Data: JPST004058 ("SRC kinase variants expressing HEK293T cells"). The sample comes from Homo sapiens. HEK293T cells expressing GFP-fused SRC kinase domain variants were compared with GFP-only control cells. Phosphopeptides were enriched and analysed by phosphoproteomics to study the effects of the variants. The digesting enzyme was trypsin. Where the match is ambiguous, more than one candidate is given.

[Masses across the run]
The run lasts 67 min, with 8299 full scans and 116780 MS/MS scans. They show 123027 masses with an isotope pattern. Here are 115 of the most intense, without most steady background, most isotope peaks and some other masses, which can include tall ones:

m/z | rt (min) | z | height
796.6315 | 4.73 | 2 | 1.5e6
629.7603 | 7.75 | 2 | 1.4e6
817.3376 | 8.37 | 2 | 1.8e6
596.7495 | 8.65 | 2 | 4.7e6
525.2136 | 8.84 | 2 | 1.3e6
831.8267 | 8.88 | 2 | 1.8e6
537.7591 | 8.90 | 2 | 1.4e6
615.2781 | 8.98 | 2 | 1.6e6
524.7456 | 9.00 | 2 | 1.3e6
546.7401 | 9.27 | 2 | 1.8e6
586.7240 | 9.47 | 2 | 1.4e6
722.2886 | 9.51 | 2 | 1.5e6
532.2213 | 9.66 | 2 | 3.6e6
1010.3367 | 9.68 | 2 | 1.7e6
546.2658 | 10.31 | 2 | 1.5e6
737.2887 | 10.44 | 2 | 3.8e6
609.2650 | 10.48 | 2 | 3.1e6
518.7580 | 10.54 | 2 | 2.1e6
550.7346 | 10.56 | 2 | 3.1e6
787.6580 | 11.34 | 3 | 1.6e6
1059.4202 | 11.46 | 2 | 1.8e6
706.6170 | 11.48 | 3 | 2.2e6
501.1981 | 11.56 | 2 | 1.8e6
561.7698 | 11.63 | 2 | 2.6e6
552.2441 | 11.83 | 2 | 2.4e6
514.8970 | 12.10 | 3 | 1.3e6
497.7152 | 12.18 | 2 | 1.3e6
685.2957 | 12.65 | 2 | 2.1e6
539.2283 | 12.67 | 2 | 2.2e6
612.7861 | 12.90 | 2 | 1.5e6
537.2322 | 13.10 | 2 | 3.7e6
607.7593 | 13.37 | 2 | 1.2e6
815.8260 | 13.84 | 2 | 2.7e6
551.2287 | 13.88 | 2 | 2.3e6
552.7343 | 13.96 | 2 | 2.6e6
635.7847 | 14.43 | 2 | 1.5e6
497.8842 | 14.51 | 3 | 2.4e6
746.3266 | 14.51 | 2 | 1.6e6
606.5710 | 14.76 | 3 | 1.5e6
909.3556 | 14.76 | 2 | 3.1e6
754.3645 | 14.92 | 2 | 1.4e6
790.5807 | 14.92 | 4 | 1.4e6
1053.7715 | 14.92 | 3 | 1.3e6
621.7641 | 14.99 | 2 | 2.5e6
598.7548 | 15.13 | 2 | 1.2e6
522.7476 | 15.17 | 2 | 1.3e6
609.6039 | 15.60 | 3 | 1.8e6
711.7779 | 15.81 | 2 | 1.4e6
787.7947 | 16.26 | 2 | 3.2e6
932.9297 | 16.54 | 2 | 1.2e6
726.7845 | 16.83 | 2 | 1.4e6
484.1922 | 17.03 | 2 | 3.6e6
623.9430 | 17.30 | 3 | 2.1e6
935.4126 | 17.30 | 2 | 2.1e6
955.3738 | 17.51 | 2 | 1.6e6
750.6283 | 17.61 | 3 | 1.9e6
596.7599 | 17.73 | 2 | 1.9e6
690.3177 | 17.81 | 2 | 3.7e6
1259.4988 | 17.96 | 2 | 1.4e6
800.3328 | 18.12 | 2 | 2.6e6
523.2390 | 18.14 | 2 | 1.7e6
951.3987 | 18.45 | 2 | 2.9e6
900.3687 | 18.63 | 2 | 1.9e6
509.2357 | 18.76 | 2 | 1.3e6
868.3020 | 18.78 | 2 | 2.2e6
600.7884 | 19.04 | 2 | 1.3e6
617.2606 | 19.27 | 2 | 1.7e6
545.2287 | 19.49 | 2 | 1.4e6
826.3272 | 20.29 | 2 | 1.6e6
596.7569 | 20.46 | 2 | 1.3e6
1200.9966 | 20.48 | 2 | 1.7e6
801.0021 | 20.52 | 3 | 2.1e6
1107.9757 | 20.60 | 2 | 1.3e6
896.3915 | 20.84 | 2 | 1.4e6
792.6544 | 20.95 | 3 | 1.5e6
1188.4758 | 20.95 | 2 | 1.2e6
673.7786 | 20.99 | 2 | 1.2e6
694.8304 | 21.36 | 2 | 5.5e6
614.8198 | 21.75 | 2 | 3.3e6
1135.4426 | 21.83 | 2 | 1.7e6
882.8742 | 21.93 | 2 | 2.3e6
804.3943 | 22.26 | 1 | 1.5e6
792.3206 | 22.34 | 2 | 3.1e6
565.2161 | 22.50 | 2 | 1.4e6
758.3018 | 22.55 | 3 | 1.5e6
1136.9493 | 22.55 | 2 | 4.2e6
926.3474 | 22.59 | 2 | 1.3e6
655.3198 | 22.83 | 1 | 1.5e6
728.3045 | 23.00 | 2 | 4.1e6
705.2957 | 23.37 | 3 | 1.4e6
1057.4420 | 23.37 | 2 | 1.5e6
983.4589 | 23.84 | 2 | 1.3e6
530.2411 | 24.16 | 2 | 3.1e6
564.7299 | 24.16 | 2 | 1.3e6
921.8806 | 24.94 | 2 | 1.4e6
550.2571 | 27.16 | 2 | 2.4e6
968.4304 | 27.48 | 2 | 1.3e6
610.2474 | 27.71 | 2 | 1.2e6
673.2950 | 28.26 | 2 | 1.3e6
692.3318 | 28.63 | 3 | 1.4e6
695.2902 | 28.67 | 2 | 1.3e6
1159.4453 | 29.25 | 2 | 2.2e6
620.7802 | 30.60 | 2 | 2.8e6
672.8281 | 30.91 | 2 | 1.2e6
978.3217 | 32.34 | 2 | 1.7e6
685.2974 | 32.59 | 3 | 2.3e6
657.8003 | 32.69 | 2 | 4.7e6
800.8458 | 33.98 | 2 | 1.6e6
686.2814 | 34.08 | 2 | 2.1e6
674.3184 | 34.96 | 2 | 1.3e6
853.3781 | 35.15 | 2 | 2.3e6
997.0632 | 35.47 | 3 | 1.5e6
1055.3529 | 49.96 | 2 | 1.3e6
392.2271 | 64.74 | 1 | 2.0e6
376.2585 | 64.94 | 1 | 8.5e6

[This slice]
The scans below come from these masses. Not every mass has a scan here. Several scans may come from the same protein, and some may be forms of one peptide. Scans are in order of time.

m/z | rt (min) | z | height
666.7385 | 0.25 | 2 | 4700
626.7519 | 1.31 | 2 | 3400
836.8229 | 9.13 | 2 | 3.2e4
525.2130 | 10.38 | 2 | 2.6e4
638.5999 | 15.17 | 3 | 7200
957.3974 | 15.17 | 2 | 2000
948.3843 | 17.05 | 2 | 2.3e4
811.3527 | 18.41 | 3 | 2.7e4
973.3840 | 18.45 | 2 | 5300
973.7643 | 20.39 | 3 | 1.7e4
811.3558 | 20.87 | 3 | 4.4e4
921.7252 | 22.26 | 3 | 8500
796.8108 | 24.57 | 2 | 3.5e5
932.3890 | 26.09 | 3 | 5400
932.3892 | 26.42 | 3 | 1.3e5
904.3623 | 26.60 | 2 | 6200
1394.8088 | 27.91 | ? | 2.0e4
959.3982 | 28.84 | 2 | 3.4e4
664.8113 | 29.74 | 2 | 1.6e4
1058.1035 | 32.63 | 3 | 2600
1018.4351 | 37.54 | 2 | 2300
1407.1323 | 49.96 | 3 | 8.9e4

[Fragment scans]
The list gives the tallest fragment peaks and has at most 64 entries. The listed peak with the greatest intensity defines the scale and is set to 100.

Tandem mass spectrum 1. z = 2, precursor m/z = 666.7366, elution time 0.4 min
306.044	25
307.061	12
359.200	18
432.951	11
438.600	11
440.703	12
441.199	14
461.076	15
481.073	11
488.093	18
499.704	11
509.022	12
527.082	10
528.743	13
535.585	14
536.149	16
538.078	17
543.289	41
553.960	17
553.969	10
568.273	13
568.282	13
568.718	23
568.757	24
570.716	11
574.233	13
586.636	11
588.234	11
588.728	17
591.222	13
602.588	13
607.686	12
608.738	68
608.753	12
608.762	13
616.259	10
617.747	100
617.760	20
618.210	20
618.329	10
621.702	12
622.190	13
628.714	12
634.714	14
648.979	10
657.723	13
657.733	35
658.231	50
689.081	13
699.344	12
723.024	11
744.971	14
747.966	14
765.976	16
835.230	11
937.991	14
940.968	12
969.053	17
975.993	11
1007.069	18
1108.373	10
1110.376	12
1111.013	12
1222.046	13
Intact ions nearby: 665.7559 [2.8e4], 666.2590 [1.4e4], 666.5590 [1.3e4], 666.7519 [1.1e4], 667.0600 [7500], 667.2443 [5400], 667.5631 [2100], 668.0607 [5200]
Top candidate: SHS(ph)GSSS(ph)PSPSR (possible); alternatively SHSGS(ph)SS(ph)PSPSR (unlikely); alternatively SHS(ph)GSS(ph)SPSPSR (unlikely); alternatively S(ph)HSGSSS(ph)PSPSR (unlikely)
Protein: Serine/arginine repetitive matrix protein 2 (SRRM2, Q9UQ35), if the peptide is right
Fragment annotation (top candidate): 359.200 y3, 536.149 b5, 543.289 y5, 574.233 y11-98^2, 617.747 precursor-98^2, 657.733 precursor-18^2, 658.231 precursor-17^2, 699.344 y7-98, 1108.373 y10

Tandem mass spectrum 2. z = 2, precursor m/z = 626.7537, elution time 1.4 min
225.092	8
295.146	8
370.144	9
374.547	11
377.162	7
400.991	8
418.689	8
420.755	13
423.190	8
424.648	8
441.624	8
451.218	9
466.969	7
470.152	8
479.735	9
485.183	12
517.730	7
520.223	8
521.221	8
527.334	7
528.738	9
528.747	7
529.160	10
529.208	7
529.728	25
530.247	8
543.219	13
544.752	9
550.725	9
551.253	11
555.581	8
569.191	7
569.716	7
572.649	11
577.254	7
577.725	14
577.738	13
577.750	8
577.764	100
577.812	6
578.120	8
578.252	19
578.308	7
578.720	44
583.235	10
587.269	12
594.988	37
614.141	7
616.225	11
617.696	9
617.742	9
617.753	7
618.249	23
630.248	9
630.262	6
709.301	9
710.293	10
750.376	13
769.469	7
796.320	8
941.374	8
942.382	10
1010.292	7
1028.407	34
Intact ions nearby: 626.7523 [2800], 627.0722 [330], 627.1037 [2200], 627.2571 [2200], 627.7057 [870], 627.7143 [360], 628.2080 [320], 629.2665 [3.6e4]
Top candidate: SHSGSSSPS(ph)PSR (likely); alternatively SHSGSSSPSPS(ph)R (unlikely); alternatively SHSGSSS(ph)PSPSR (unlikely)
Protein: Serine/arginine repetitive matrix protein 2 (SRRM2, Q9UQ35)
Fragment annotation (top candidate): 543.219 b6, 577.764 precursor-98^2, 583.235 y11^2, 617.742 precursor-18^2, 630.248 b7, 710.293 y6, 796.320 b9-98, 941.374 y9, 1028.407 y10

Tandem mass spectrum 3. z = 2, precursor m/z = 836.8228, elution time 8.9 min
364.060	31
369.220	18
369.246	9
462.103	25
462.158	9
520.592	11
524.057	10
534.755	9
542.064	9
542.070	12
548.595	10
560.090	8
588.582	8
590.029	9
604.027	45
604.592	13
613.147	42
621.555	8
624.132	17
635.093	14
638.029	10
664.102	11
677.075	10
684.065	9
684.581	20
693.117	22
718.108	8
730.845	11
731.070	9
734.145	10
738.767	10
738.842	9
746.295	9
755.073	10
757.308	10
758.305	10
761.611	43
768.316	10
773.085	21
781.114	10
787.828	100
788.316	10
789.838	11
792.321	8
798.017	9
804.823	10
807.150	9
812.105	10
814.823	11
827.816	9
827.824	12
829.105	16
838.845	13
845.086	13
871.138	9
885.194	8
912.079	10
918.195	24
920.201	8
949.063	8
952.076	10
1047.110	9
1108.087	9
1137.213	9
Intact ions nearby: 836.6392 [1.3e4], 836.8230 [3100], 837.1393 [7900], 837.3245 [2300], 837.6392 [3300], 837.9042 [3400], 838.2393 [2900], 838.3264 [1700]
Top candidate: TPS(ph)RHSC(cam)SGSS(ph)PPR (unlikely); alternatively T(ph)PSRHSC(cam)SGSS(ph)PPR (unlikely); alternatively TPSRHS(ph)C(cam)SGSS(ph)PPR (unlikely)
Protein: Serine/arginine repetitive matrix protein 2 (SRRM2, Q9UQ35), if the peptide is right
Fragment annotation (top candidate): 369.220 y3, 746.295 b6, 787.828 precursor-98^2, 827.816 precursor-18^2

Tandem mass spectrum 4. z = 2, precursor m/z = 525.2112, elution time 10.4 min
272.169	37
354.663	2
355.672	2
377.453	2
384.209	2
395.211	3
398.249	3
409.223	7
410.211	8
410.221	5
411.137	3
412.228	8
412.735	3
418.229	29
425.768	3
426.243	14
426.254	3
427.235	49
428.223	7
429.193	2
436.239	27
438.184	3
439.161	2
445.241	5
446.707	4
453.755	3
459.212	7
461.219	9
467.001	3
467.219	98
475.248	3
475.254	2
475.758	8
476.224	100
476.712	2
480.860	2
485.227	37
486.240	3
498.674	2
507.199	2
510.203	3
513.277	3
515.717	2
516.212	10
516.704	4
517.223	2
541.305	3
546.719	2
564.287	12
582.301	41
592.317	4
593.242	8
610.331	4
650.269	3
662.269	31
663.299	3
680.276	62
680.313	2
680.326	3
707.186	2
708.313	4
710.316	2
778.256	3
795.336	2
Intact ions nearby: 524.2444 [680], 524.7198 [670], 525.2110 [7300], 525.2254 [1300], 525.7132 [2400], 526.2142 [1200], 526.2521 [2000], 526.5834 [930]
Top candidate: SRS(ph)LSS(ph)PR (possible); alternatively S(ph)RSLSS(ph)PR (unlikely)
Protein: Serine/arginine repetitive matrix protein 2 (SRRM2, Q9UQ35)
Fragment annotation (top candidate): 272.169 y2, 354.663 y6-98^2, 411.137 b3, 426.243 b4-98, 428.223 y4-98, 476.224 precursor-98^2, 507.199 b4-17, 513.277 b5-98, 516.212 precursor-18^2, 516.704 precursor-17^2, 541.305 y5-98, 593.242 b5-18, 680.276 b6-98, 708.313 y6-98, 778.256 b6

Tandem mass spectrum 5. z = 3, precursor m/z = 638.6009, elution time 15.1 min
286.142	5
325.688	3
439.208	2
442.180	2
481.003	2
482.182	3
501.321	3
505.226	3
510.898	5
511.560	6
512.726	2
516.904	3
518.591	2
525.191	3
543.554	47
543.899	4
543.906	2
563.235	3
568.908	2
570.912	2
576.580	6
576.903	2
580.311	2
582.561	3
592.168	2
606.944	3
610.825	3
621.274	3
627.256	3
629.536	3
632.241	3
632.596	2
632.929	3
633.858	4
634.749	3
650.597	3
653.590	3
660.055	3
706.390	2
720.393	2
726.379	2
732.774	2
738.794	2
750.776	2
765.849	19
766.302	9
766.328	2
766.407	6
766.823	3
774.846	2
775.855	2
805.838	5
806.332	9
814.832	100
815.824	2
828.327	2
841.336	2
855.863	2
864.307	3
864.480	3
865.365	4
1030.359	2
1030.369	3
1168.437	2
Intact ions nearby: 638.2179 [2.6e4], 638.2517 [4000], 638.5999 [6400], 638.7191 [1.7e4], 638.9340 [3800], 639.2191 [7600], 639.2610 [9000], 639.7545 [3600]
Top candidate: GEVPGGSAHY(ph)GGPS(ph)PEKK (possible)
Protein: ATP-dependent DNA helicase Q5 (RECQL5, O94762), if the peptide is right
Fragment annotation: 286.142 b3, 512.726 y9-98^2, 543.554 y15^3, 576.580 y16^3, 632.596 precursor-18^3, 632.929 precursor-17^3, 765.849 y15-98^2, 766.302 y14^2, 805.838 y15-18^2, 806.332 y15-17^2, 814.832 y15^2, 855.863 y16-17^2

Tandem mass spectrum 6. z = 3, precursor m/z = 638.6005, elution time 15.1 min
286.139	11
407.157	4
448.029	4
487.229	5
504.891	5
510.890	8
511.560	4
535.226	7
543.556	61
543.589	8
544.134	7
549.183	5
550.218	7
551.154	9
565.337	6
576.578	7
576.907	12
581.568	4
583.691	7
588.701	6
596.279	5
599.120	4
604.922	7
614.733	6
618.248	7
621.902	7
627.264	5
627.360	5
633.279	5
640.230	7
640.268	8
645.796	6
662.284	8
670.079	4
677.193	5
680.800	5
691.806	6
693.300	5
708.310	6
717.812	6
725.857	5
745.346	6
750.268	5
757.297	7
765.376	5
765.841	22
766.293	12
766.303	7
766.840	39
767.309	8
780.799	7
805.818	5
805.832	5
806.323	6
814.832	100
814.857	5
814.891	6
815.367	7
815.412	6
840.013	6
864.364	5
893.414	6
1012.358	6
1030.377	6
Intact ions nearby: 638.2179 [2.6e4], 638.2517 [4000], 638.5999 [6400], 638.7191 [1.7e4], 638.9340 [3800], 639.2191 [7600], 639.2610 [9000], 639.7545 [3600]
Top candidate: GEVPGGSAHY(ph)GGPS(ph)PEKK (possible); alternatively GEVPGGS(ph)AHY(ph)GGPSPEKK (unlikely)
Protein: ATP-dependent DNA helicase Q5 (RECQL5, O94762), if the peptide is right
Fragment annotation (top candidate): 286.139 b3, 543.556 y15^3, 576.578 y16^3, 614.733 b13-18^2, 757.297 y14-18^2, 765.841 y15-98^2, 766.303 y14^2, 805.818 y15-18^2, 806.323 y15-17^2, 814.832 y15^2, 815.367 y16-98^2, 864.364 y16^2

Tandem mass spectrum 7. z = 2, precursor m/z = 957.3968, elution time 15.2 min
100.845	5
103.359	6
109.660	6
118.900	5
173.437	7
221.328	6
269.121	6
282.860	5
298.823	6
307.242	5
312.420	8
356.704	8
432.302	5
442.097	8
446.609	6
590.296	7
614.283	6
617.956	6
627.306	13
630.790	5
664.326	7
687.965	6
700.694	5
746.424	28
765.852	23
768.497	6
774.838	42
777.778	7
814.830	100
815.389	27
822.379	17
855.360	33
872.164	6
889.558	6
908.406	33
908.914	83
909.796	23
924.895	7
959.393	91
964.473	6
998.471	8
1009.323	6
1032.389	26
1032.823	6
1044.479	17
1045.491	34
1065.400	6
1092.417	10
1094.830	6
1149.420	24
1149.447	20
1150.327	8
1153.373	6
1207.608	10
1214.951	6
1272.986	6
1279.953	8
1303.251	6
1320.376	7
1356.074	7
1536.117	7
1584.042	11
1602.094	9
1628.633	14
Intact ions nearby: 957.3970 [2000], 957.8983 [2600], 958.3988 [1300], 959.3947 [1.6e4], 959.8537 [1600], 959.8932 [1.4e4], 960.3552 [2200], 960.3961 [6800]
Top candidate: GEVPGGSAHY(ph)GGPS(ph)PEKK (possible)
Protein: ATP-dependent DNA helicase Q5 (RECQL5, O94762), if the peptide is right
Fragment annotation: 765.852 y15-98^2, 814.830 y15^2, 815.389 y16-98^2, 822.379 y7, 855.360 y16-18^2, 908.406 precursor-98^2, 1092.417 b11, 1149.447 b12, 1628.633 y15

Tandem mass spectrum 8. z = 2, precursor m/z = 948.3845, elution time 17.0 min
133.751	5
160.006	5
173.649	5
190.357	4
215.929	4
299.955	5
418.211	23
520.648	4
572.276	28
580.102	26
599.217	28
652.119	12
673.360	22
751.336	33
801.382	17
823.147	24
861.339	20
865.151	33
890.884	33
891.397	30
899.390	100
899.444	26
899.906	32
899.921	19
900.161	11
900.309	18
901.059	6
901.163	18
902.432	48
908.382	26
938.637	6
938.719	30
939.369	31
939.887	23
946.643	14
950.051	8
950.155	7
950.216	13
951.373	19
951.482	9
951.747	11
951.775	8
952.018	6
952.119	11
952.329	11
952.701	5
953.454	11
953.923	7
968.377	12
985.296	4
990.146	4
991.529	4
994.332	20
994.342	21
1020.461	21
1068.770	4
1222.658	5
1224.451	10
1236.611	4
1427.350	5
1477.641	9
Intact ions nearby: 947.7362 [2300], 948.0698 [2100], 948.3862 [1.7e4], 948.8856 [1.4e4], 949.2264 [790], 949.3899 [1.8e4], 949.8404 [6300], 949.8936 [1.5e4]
Top candidate: SSS(ph)TRS(ph)IDTQTPGGADR (unlikely); alternatively S(ph)SSTRS(ph)IDTQTPGGADR (unlikely); alternatively SS(ph)STRS(ph)IDTQTPGGADR (unlikely); alternatively SSST(ph)RS(ph)IDTQTPGGADR (unlikely)
Protein: Protein FAM117B (FAM117B, Q6P1L5), if the peptide is right
Fragment annotation (top candidate): 418.211 y4, 572.276 y6, 599.217 b5, 801.382 y8, 861.339 b16^2, 899.390 precursor-98^2, 902.432 y9, 939.369 precursor-18^2, 994.332 b8

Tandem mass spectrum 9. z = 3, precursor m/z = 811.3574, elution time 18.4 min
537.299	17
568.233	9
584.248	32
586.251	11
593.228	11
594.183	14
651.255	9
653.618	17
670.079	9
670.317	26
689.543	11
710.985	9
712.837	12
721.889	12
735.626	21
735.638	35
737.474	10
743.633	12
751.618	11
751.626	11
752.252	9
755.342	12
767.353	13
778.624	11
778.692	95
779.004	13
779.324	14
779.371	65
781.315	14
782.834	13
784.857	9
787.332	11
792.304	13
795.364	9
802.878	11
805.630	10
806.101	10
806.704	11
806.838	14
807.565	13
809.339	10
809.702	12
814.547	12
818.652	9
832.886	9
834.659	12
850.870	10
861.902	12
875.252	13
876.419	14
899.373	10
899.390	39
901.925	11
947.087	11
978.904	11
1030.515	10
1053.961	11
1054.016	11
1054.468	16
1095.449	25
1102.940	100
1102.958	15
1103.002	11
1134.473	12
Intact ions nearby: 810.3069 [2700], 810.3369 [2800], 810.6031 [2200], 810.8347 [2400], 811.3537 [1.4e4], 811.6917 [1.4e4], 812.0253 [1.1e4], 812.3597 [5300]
Top candidate: VKPET(ph)PPRQSHSGSIS(ph)PY(ph)PK (unlikely); alternatively VKPETPPRQSHS(ph)GSIS(ph)PY(ph)PK (unlikely); alternatively VKPET(ph)PPRQSHSGS(ph)ISPY(ph)PK (unlikely)
Protein: Serine/arginine repetitive matrix protein 2 (SRRM2, Q9UQ35), if the peptide is right
Fragment annotation (top candidate): 537.299 b5-98, 584.248 y4, 651.255 y11-18^2, 712.837 b12^2, 778.692 precursor-98^3, 784.857 b14^2, 832.886 b15-17^2, 850.870 y14^2, 899.390 y15^2, 1053.961 y18-98^2, 1054.468 y18-98^2 M+1, 1102.940 y18^2, 1134.473 b19-18^2

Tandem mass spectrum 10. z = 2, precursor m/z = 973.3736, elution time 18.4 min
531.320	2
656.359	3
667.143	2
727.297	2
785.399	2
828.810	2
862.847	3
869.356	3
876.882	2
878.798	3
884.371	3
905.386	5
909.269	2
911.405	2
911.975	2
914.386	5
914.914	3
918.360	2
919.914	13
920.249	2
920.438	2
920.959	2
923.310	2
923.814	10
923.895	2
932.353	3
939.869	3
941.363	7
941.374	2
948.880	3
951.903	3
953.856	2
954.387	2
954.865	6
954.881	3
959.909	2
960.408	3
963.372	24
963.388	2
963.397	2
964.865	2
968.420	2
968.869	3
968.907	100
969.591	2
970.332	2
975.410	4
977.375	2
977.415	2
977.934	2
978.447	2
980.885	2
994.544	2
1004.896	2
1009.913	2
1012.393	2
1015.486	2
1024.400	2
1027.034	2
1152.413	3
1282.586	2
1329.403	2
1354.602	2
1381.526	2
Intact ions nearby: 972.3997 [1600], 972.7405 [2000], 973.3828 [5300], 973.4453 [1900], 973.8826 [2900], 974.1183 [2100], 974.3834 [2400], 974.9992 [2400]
Top candidate: not identified

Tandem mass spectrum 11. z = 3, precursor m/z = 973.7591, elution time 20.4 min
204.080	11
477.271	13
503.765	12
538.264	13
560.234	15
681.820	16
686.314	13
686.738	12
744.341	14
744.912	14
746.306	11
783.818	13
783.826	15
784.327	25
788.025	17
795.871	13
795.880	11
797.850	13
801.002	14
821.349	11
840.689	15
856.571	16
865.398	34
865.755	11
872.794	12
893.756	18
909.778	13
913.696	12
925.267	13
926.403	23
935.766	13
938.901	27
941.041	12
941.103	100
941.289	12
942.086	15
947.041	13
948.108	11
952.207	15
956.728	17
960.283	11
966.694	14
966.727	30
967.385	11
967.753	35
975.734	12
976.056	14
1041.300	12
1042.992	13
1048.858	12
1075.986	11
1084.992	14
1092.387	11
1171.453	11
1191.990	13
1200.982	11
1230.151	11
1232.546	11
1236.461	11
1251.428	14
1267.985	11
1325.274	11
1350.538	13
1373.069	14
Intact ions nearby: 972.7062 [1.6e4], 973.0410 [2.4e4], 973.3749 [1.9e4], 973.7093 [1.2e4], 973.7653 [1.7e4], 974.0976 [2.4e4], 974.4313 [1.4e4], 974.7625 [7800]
Top candidate: S(ph)GTPPRQGSITS(ph)PQANEQS(ph)VTPQRR (unlikely); alternatively S(ph)GTPPRQGSITS(ph)PQANEQSVT(ph)PQRR (unlikely); alternatively SGT(ph)PPRQGSITS(ph)PQANEQS(ph)VTPQRR (unlikely); alternatively SGT(ph)PPRQGSITS(ph)PQANEQSVT(ph)PQRR (unlikely)
Protein: Serine/arginine repetitive matrix protein 2 (SRRM2, Q9UQ35), if the peptide is right
Fragment annotation (top candidate): 477.271 y8-98^2, 795.871 y13^2, 865.398 y22^3, 941.103 precursor-98^3, 967.753 precursor-18^3, 1373.069 b24^2

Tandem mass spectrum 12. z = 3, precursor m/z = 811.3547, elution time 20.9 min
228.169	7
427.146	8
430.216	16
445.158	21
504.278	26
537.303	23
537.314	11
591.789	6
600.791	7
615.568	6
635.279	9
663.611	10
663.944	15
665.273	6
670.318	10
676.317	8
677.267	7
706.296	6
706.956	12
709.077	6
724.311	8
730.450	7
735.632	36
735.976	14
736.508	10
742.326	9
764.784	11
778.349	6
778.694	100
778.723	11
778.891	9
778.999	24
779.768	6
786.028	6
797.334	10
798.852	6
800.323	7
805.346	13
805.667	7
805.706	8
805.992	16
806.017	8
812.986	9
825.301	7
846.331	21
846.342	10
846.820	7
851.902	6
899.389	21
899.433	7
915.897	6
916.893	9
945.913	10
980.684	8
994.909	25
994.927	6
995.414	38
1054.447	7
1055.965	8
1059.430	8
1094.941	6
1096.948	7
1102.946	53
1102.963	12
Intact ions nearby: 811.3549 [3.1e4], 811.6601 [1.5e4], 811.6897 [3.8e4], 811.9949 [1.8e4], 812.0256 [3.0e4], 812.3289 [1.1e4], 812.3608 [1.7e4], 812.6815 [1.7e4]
Top candidate: VKPET(ph)PPRQSHS(ph)GSIS(ph)PYPK (unlikely); alternatively VKPET(ph)PPRQS(ph)HS(ph)GSISPYPK (unlikely); alternatively VKPET(ph)PPRQS(ph)HSGSIS(ph)PYPK (unlikely); alternatively VKPET(ph)PPRQSHS(ph)GS(ph)ISPYPK (unlikely)
Protein: Serine/arginine repetitive matrix protein 2 (SRRM2, Q9UQ35), if the peptide is right
Fragment annotation (top candidate): 228.169 b2, 504.278 y4, 537.303 b5-98, 591.789 b10-18^2, 600.791 b10^2, 635.279 b5, 735.632 y18^3, 778.694 precursor-98^3, 805.346 precursor-18^3, 805.667 precursor-17^3, 899.389 y15^2, 915.897 b16-98^2, 1094.941 b18^2, 1102.946 y18^2

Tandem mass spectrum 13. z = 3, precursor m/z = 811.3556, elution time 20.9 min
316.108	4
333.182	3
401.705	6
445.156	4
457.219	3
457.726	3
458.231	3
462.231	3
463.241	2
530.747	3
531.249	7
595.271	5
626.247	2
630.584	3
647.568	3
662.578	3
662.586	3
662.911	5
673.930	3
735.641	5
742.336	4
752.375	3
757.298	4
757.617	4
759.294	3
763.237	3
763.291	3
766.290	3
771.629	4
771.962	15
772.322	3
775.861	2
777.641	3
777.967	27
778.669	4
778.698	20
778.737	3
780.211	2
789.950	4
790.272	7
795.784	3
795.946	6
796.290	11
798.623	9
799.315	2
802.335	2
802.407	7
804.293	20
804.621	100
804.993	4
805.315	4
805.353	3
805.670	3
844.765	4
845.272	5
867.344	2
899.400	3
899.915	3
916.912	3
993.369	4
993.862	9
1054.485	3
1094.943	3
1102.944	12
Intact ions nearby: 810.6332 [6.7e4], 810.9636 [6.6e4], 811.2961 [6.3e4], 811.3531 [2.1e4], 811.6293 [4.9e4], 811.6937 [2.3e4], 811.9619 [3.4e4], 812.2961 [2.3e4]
Top candidate: VKPET(ph)PPRQSHS(ph)GSIS(ph)PYPK (unlikely); alternatively VKPET(ph)PPRQS(ph)HSGSIS(ph)PYPK (unlikely); alternatively VKPET(ph)PPRQSHSGS(ph)IS(ph)PYPK (unlikely)
Protein: Serine/arginine repetitive matrix protein 2 (SRRM2, Q9UQ35), if the peptide is right
Fragment annotation (top candidate): 772.322 b13-18^2, 775.861 b14-98^2, 778.698 precursor-98^3, 802.335 y13^2, 805.353 precursor-18^3, 805.670 precursor-17^3, 899.400 y15^2, 1094.943 b18^2, 1102.944 y18^2

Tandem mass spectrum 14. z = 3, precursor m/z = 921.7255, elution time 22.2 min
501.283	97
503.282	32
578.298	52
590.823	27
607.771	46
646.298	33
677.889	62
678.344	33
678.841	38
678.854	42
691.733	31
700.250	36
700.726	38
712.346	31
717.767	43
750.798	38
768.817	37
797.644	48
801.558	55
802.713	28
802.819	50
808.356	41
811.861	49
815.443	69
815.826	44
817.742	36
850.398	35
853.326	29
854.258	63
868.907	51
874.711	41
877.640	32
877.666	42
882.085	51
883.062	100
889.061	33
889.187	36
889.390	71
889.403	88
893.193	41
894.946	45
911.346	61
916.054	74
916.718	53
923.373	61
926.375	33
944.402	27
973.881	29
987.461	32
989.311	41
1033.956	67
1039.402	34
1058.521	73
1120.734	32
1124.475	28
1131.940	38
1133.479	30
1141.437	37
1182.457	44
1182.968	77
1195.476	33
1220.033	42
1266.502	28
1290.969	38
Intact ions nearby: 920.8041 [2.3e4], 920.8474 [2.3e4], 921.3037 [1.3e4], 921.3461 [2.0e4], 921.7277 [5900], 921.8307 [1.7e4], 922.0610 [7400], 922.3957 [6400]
Top candidate: S(ph)GT(ph)PPRQGSITS(ph)PQANEQSVTPQR (unlikely); alternatively SGT(ph)PPRQGS(ph)ITS(ph)PQANEQSVTPQR (unlikely); alternatively S(ph)GTPPRQGS(ph)ITS(ph)PQANEQSVTPQR (unlikely)
Protein: Serine/arginine repetitive matrix protein 2 (SRRM2, Q9UQ35), if the peptide is right
Fragment annotation (top candidate): 501.283 y4, 712.346 y13-98^2, 768.817 b14-98^2, 811.861 y14^2, 815.443 y7, 853.326 b15^2, 889.061 precursor-98^3, 889.390 precursor-98^3 M+1, 889.403 precursor-98^3 M+1, 916.054 precursor-17^3, 1058.521 y9, 1131.940 b20^2, 1133.479 b21-98^2, 1141.437 b10, 1182.457 b21^2, 1182.968 b21^2 M+1

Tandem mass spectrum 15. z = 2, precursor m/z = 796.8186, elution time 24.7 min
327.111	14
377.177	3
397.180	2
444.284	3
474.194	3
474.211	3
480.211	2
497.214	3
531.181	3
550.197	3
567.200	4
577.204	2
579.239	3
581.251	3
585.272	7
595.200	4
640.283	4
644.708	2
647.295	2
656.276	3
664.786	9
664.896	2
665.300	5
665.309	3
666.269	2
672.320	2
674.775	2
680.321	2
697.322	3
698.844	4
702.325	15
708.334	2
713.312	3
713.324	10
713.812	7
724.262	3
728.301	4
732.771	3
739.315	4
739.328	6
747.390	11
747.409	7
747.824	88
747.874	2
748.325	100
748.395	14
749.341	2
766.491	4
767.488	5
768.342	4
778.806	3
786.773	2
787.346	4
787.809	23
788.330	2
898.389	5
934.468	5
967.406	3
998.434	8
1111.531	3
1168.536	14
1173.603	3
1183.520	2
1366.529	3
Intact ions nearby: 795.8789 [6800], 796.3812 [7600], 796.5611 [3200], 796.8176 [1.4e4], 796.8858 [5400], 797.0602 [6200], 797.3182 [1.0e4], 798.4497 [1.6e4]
Top candidate: S(ph)PC(cam)GLTEQY(ph)LHK (confident)
Protein: Microtubule-associated protein 1A (MAP1A, P78559)
Fragment annotation: 327.111 b3-98, 497.214 b5-98, 567.200 a5, 595.200 b5, 640.283 y4, 656.276 y10-17^2, 664.786 y10^2, 674.775 b11-98^2, 713.312 y11^2, 747.824 precursor-98^2, 748.325 precursor-98^2 M+1, 768.342 y5, 787.809 precursor-18^2, 998.434 y7, 1168.536 y9

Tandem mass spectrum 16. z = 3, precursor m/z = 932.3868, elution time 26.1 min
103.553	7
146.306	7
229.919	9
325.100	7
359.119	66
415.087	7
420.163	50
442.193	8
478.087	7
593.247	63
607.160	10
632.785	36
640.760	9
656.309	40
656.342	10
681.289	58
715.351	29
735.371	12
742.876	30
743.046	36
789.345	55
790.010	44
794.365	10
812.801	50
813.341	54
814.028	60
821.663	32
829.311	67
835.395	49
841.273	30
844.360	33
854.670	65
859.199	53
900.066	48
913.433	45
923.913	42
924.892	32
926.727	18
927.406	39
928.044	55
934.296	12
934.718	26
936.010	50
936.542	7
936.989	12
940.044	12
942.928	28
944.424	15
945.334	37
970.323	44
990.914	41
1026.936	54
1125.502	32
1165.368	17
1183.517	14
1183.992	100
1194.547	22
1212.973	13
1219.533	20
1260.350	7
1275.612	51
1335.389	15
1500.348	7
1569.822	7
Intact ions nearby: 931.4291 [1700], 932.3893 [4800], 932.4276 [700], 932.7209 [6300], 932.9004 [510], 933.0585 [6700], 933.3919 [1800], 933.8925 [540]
Top candidate: GEGDAPFS(ph)EPGTTSTQRPSS(ph)PETATK (unlikely); alternatively GEGDAPFS(ph)EPGTTSTQRPSSPET(ph)ATK (unlikely); alternatively GEGDAPFS(ph)EPGTTSTQRPSSPETAT(ph)K (unlikely)
Protein: Serine/arginine repetitive matrix protein 2 (SRRM2, Q9UQ35), if the peptide is right
Fragment annotation (top candidate): 359.119 b4, 632.785 y11-17^2, 715.351 y7-98, 813.341 y7, 841.273 b8, 913.433 y17^2, 926.727 precursor-17^3, 942.928 b19-98^2, 970.323 b9, 1183.517 y21^2

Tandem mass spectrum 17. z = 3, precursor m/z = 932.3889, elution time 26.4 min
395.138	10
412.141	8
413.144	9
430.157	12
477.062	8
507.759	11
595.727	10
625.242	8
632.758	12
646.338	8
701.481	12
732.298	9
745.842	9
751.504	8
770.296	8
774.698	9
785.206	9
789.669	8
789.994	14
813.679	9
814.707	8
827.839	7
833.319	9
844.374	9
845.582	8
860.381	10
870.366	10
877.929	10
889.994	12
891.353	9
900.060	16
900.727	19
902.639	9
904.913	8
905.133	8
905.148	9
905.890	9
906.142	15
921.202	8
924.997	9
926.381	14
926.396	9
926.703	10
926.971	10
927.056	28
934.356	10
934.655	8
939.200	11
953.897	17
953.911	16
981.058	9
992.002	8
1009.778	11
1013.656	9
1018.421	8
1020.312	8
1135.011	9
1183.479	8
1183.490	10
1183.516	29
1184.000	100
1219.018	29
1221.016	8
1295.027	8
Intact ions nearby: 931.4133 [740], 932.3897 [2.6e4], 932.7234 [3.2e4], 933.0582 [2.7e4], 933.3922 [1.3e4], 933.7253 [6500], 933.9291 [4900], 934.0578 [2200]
Top candidate: GEGDAPFSEPGTTSTQRPS(ph)S(ph)PETATK (unlikely); alternatively GEGDAPFSEPGTTS(ph)TQRPSS(ph)PETATK (unlikely); alternatively GEGDAPFS(ph)EPGTTSTQRPSS(ph)PETATK (unlikely)
Protein: Serine/arginine repetitive matrix protein 2 (SRRM2, Q9UQ35), if the peptide is right
Fragment annotation (top candidate): 412.141 b5-18, 430.157 b5, 646.338 y6, 870.366 y24^3, 926.381 precursor-18^3, 926.703 precursor-17^3, 1183.490 y21^2, 1219.018 y22^2

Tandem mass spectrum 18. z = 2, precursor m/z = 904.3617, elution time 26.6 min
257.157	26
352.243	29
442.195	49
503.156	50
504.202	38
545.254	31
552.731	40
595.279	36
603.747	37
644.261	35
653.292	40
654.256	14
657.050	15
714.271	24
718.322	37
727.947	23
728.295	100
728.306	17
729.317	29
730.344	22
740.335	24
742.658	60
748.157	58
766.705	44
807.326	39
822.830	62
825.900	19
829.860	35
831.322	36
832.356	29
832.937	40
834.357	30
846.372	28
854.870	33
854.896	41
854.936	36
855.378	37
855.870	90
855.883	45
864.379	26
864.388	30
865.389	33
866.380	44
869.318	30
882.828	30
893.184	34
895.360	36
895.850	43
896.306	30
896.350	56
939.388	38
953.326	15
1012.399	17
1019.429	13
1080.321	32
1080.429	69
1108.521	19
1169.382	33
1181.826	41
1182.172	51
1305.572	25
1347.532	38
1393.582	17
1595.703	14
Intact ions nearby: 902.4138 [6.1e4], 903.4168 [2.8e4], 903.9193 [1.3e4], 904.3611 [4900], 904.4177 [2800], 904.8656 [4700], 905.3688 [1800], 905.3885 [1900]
Top candidate: YATS(ph)PKPNNSY(ph)MFK (likely); alternatively YAT(ph)SPKPNNSY(ph)MFK (unlikely)
Protein: Protein FAM117B (FAM117B, Q6P1L5), if the peptide is right
Fragment annotation (top candidate): 503.156 b4, 653.292 y10^2, 728.306 b6, 822.830 y13^2, 831.322 b13^2, 855.378 precursor-98^2, 855.883 precursor-98^2 M+1, 869.318 y6, 895.360 precursor-18^2, 895.850 precursor-17^2, 896.350 precursor-17^2 M+1, 939.388 b8, 1080.429 y8, 1305.572 y10

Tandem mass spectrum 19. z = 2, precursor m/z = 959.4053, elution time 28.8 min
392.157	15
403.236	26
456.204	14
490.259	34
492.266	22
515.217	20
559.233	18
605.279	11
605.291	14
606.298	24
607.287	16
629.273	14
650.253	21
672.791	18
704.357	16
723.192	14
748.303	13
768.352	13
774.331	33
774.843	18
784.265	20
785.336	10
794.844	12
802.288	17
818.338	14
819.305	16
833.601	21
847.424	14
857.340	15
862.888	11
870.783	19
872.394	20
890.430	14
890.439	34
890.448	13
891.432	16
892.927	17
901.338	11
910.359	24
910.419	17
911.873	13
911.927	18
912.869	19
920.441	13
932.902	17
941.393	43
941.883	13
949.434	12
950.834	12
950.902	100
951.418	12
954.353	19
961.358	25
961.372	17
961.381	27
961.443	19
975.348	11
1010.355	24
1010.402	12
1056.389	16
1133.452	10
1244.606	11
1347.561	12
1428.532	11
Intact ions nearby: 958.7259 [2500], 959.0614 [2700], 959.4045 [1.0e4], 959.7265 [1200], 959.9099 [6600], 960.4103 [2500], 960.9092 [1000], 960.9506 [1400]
Top candidate: EPGSGSGGGVY(ph)WVDSQQK (probable)
Protein: Exosome complex component RRP40 (EXOSC3, Q9NQT5)
Fragment annotation: 403.236 y3, 490.259 y4, 515.217 b6, 605.291 y5, 704.357 y6, 774.331 y14^2, 785.336 b10, 890.439 y7, 910.419 precursor-98^2, 950.902 precursor-17^2, 1010.355 b11-18, 1133.452 y8, 1428.532 b14

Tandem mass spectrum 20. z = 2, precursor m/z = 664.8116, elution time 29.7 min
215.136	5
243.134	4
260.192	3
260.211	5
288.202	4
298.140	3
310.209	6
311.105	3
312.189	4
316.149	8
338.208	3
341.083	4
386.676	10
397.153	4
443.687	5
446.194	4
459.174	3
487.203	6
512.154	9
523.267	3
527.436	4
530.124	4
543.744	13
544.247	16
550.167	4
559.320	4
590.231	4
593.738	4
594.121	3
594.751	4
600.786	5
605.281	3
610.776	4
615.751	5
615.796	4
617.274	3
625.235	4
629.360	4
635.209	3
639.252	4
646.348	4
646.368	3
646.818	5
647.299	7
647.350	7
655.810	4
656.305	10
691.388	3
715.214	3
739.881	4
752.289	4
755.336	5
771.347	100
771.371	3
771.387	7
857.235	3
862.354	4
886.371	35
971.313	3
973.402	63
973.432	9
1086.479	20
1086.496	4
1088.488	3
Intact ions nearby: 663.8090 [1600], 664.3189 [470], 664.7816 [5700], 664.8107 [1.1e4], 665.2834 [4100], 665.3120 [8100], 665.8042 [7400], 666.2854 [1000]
Top candidate: ELISDPY(ph)GNLK (confident)
Protein: ATP-dependent DNA helicase Q5 (RECQL5, O94762)
Fragment annotation: 215.136 a2, 243.134 b2, 260.192 y2, 298.140 ISD-18 internal, 316.149 ISD internal, 338.208 b3-18, 443.687 y7^2, 487.203 y8^2, 512.154 PY(ph)GN internal, 543.744 y9^2, 544.247 y9^2 M+1, 625.235 PY(ph)GNL internal, 655.810 precursor-18^2, 656.305 precursor-17^2, 771.347 y6, 886.371 y7, 973.402 y8, 1086.479 y9

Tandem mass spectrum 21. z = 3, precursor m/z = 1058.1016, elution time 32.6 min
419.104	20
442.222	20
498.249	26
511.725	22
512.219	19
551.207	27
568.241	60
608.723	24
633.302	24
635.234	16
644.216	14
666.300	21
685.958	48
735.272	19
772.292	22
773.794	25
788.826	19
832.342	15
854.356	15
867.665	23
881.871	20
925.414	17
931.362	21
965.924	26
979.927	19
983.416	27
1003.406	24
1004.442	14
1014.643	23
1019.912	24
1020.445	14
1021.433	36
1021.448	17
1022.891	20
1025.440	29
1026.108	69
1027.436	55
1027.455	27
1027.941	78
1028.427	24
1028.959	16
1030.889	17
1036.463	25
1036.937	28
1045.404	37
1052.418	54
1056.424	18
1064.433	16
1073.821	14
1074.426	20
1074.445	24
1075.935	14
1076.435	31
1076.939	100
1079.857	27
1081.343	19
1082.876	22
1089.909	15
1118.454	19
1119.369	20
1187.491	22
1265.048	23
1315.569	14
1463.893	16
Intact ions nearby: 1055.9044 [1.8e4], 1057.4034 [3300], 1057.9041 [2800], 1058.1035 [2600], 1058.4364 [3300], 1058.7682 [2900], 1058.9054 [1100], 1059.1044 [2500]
Top candidate: HGGS(ph)PQPLATT(ph)PLS(ph)QEPVNPPSEAS(ph)PTR (unlikely); alternatively HGGS(ph)PQPLAT(ph)TPLS(ph)QEPVNPPSEAS(ph)PTR (unlikely)
Protein: Serine/arginine repetitive matrix protein 2 (SRRM2, Q9UQ35), if the peptide is right
Fragment annotation (top candidate): 419.104 b4, 568.241 y10^2, 644.216 b6, 666.300 y12^2, 854.356 b8, 983.416 y17^2, 1003.406 y9-18, 1021.433 y9, 1025.440 precursor-98^3, 1027.436 b19-98^2, 1027.941 b19-98^2 M+1, 1052.418 precursor-17^3, 1076.435 b19^2, 1118.454 y10-17, 1265.048 y22^2

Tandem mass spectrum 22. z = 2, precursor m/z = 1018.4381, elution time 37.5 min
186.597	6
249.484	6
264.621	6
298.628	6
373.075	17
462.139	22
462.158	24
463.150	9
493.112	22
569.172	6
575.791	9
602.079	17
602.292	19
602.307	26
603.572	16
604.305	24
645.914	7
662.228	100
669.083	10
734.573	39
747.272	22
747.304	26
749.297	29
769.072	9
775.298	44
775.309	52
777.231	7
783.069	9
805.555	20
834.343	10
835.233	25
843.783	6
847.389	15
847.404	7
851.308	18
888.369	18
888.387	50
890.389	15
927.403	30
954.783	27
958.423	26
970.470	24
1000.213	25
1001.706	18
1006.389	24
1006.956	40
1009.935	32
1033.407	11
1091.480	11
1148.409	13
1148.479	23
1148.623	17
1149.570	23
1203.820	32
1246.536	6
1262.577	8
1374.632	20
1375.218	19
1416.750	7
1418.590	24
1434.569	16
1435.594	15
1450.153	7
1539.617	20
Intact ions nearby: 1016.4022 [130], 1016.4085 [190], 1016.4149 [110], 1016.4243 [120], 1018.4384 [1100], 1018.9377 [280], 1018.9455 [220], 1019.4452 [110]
Top candidate: AFY(ph)EALIGDESSAPDSQR (probable)
Protein: G patch domain and ankyrin repeat-containing protein 1 (GPANK1, O95872)
Fragment annotation: 462.139 b3, 602.292 y5, 662.228 b5, 775.309 b6, 847.389 y8, 888.387 b7, 927.403 b8-18, 958.423 y9-18, 1009.935 precursor-17^2, 1091.480 y10, 1148.479 y11, 1374.632 y13, 1434.569 b13

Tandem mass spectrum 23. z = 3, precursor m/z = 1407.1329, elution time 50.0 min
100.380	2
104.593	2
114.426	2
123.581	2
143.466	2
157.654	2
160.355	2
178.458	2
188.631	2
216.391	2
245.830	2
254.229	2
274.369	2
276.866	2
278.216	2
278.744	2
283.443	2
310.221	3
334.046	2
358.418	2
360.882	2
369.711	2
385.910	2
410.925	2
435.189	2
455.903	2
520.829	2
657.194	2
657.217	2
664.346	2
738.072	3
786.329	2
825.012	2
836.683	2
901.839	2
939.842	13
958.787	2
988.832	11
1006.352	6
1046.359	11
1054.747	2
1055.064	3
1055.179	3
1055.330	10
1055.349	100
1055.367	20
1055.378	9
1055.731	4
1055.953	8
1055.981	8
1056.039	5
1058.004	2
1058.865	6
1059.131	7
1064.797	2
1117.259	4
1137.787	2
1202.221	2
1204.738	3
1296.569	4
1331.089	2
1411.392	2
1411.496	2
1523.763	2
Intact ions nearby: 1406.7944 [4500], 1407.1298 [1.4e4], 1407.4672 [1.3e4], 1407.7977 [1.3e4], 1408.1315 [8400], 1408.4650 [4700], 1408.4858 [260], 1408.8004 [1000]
Top candidate: unknown

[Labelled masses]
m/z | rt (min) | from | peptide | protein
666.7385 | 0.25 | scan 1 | SHS(ph)GSSS(ph)PSPSR (uncertain) | SRRM2, if the peptide is right
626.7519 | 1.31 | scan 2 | SHSGSSSPS(ph)PSR (site uncertain) | SRRM2
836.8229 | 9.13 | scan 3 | TPS(ph)RHSC(cam)SGSS(ph)PPR (only a guess) | SRRM2, if the peptide is right
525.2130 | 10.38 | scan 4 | SRS(ph)LSS(ph)PR (site uncertain) | SRRM2
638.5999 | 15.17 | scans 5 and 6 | GEVPGGSAHY(ph)GGPS(ph)PEKK (uncertain) | RECQL5, if the peptide is right
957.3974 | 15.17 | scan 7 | GEVPGGSAHY(ph)GGPS(ph)PEKK (uncertain) | RECQL5, if the peptide is right
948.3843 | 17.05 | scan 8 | SSS(ph)TRS(ph)IDTQTPGGADR (only a guess) | FAM117B, if the peptide is right
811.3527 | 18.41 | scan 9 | VKPET(ph)PPRQSHSGSIS(ph)PY(ph)PK (only a guess) | SRRM2, if the peptide is right
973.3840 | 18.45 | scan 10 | no label | -
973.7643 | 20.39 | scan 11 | S(ph)GTPPRQGSITS(ph)PQANEQS(ph)VTPQRR (only a guess) | SRRM2, if the peptide is right
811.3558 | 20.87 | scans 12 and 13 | VKPET(ph)PPRQSHS(ph)GSIS(ph)PYPK (only a guess) | SRRM2, if the peptide is right
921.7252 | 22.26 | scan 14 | S(ph)GT(ph)PPRQGSITS(ph)PQANEQSVTPQR (only a guess) | SRRM2, if the peptide is right
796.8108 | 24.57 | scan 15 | S(ph)PC(cam)GLTEQY(ph)LHK | MAP1A
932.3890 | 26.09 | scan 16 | GEGDAPFS(ph)EPGTTSTQRPSS(ph)PETATK (only a guess) | SRRM2, if the peptide is right
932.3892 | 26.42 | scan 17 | GEGDAPFSEPGTTSTQRPS(ph)S(ph)PETATK (only a guess) | SRRM2, if the peptide is right
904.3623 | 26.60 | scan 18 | YATS(ph)PKPNNSY(ph)MFK (uncertain) | FAM117B, if the peptide is right
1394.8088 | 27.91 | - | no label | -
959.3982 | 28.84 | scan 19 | EPGSGSGGGVY(ph)WVDSQQK | EXOSC3
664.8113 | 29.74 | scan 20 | ELISDPY(ph)GNLK | RECQL5
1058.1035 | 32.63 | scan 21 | HGGS(ph)PQPLATT(ph)PLS(ph)QEPVNPPSEAS(ph)PTR (only a guess) | SRRM2, if the peptide is right
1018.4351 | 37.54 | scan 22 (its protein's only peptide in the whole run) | AFY(ph)EALIGDESSAPDSQR | GPANK1 (rests on one peptide)
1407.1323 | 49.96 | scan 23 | no label | -

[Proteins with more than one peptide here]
- Scans 2 and 4: 2 peptides of Serine/arginine repetitive matrix protein 2 (SRRM2, Q9UQ35). These scans cover residues 759-766 and 929-940 of its 2752 residues. Scans 1, 3, 9, 11, 12, 13, 14, 16, 17 and 21 may belong here too.